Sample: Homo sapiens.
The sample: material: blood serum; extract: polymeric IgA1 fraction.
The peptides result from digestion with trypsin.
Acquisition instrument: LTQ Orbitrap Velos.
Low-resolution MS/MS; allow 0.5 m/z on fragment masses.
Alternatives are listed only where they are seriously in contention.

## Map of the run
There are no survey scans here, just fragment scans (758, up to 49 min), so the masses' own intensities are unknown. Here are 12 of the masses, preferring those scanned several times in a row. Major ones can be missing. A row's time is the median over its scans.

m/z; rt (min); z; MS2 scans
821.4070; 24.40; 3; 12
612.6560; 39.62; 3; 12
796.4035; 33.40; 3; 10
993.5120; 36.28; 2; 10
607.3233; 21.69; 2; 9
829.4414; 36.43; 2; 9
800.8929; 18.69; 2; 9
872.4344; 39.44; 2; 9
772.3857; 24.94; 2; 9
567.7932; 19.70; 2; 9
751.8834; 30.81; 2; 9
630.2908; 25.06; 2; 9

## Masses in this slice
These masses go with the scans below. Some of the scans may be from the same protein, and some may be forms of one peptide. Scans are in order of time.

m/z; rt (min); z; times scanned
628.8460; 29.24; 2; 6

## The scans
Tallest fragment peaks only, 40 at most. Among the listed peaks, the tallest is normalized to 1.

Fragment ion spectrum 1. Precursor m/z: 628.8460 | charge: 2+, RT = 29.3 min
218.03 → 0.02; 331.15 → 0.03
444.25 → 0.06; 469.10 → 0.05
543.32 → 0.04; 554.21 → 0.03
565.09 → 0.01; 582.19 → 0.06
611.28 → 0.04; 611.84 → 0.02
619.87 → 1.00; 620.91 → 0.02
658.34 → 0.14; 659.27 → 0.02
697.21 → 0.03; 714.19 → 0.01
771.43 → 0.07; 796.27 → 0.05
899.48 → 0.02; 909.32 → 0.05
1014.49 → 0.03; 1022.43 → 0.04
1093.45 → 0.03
Fragment assignments: 331.15 y3; 469.10 b4-NH3; 543.32 y5; 582.19 b5-NH3; 619.87 p-H2O(2+); 658.34 y6; 659.27 y6 M+1; 697.21 b6-NH3; 714.19 b6; 771.43 y7; 909.32 b8-NH3
Assignment: VQEEIDLVVGR (very likely, 85%)

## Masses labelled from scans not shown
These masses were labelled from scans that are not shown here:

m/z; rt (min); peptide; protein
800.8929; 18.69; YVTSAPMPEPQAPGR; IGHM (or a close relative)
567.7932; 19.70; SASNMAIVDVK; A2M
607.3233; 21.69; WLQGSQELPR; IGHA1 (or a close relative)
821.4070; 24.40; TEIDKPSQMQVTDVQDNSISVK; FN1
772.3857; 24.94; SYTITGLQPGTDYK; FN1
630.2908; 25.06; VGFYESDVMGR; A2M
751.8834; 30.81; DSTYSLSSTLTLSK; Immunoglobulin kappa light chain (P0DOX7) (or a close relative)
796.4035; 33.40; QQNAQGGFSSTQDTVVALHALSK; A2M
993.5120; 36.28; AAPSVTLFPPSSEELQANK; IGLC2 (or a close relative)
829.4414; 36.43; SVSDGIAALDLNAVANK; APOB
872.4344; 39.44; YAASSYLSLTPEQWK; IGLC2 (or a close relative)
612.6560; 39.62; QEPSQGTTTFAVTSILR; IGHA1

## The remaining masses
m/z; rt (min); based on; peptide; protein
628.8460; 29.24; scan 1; VQEEIDLVVGR; CYP2F1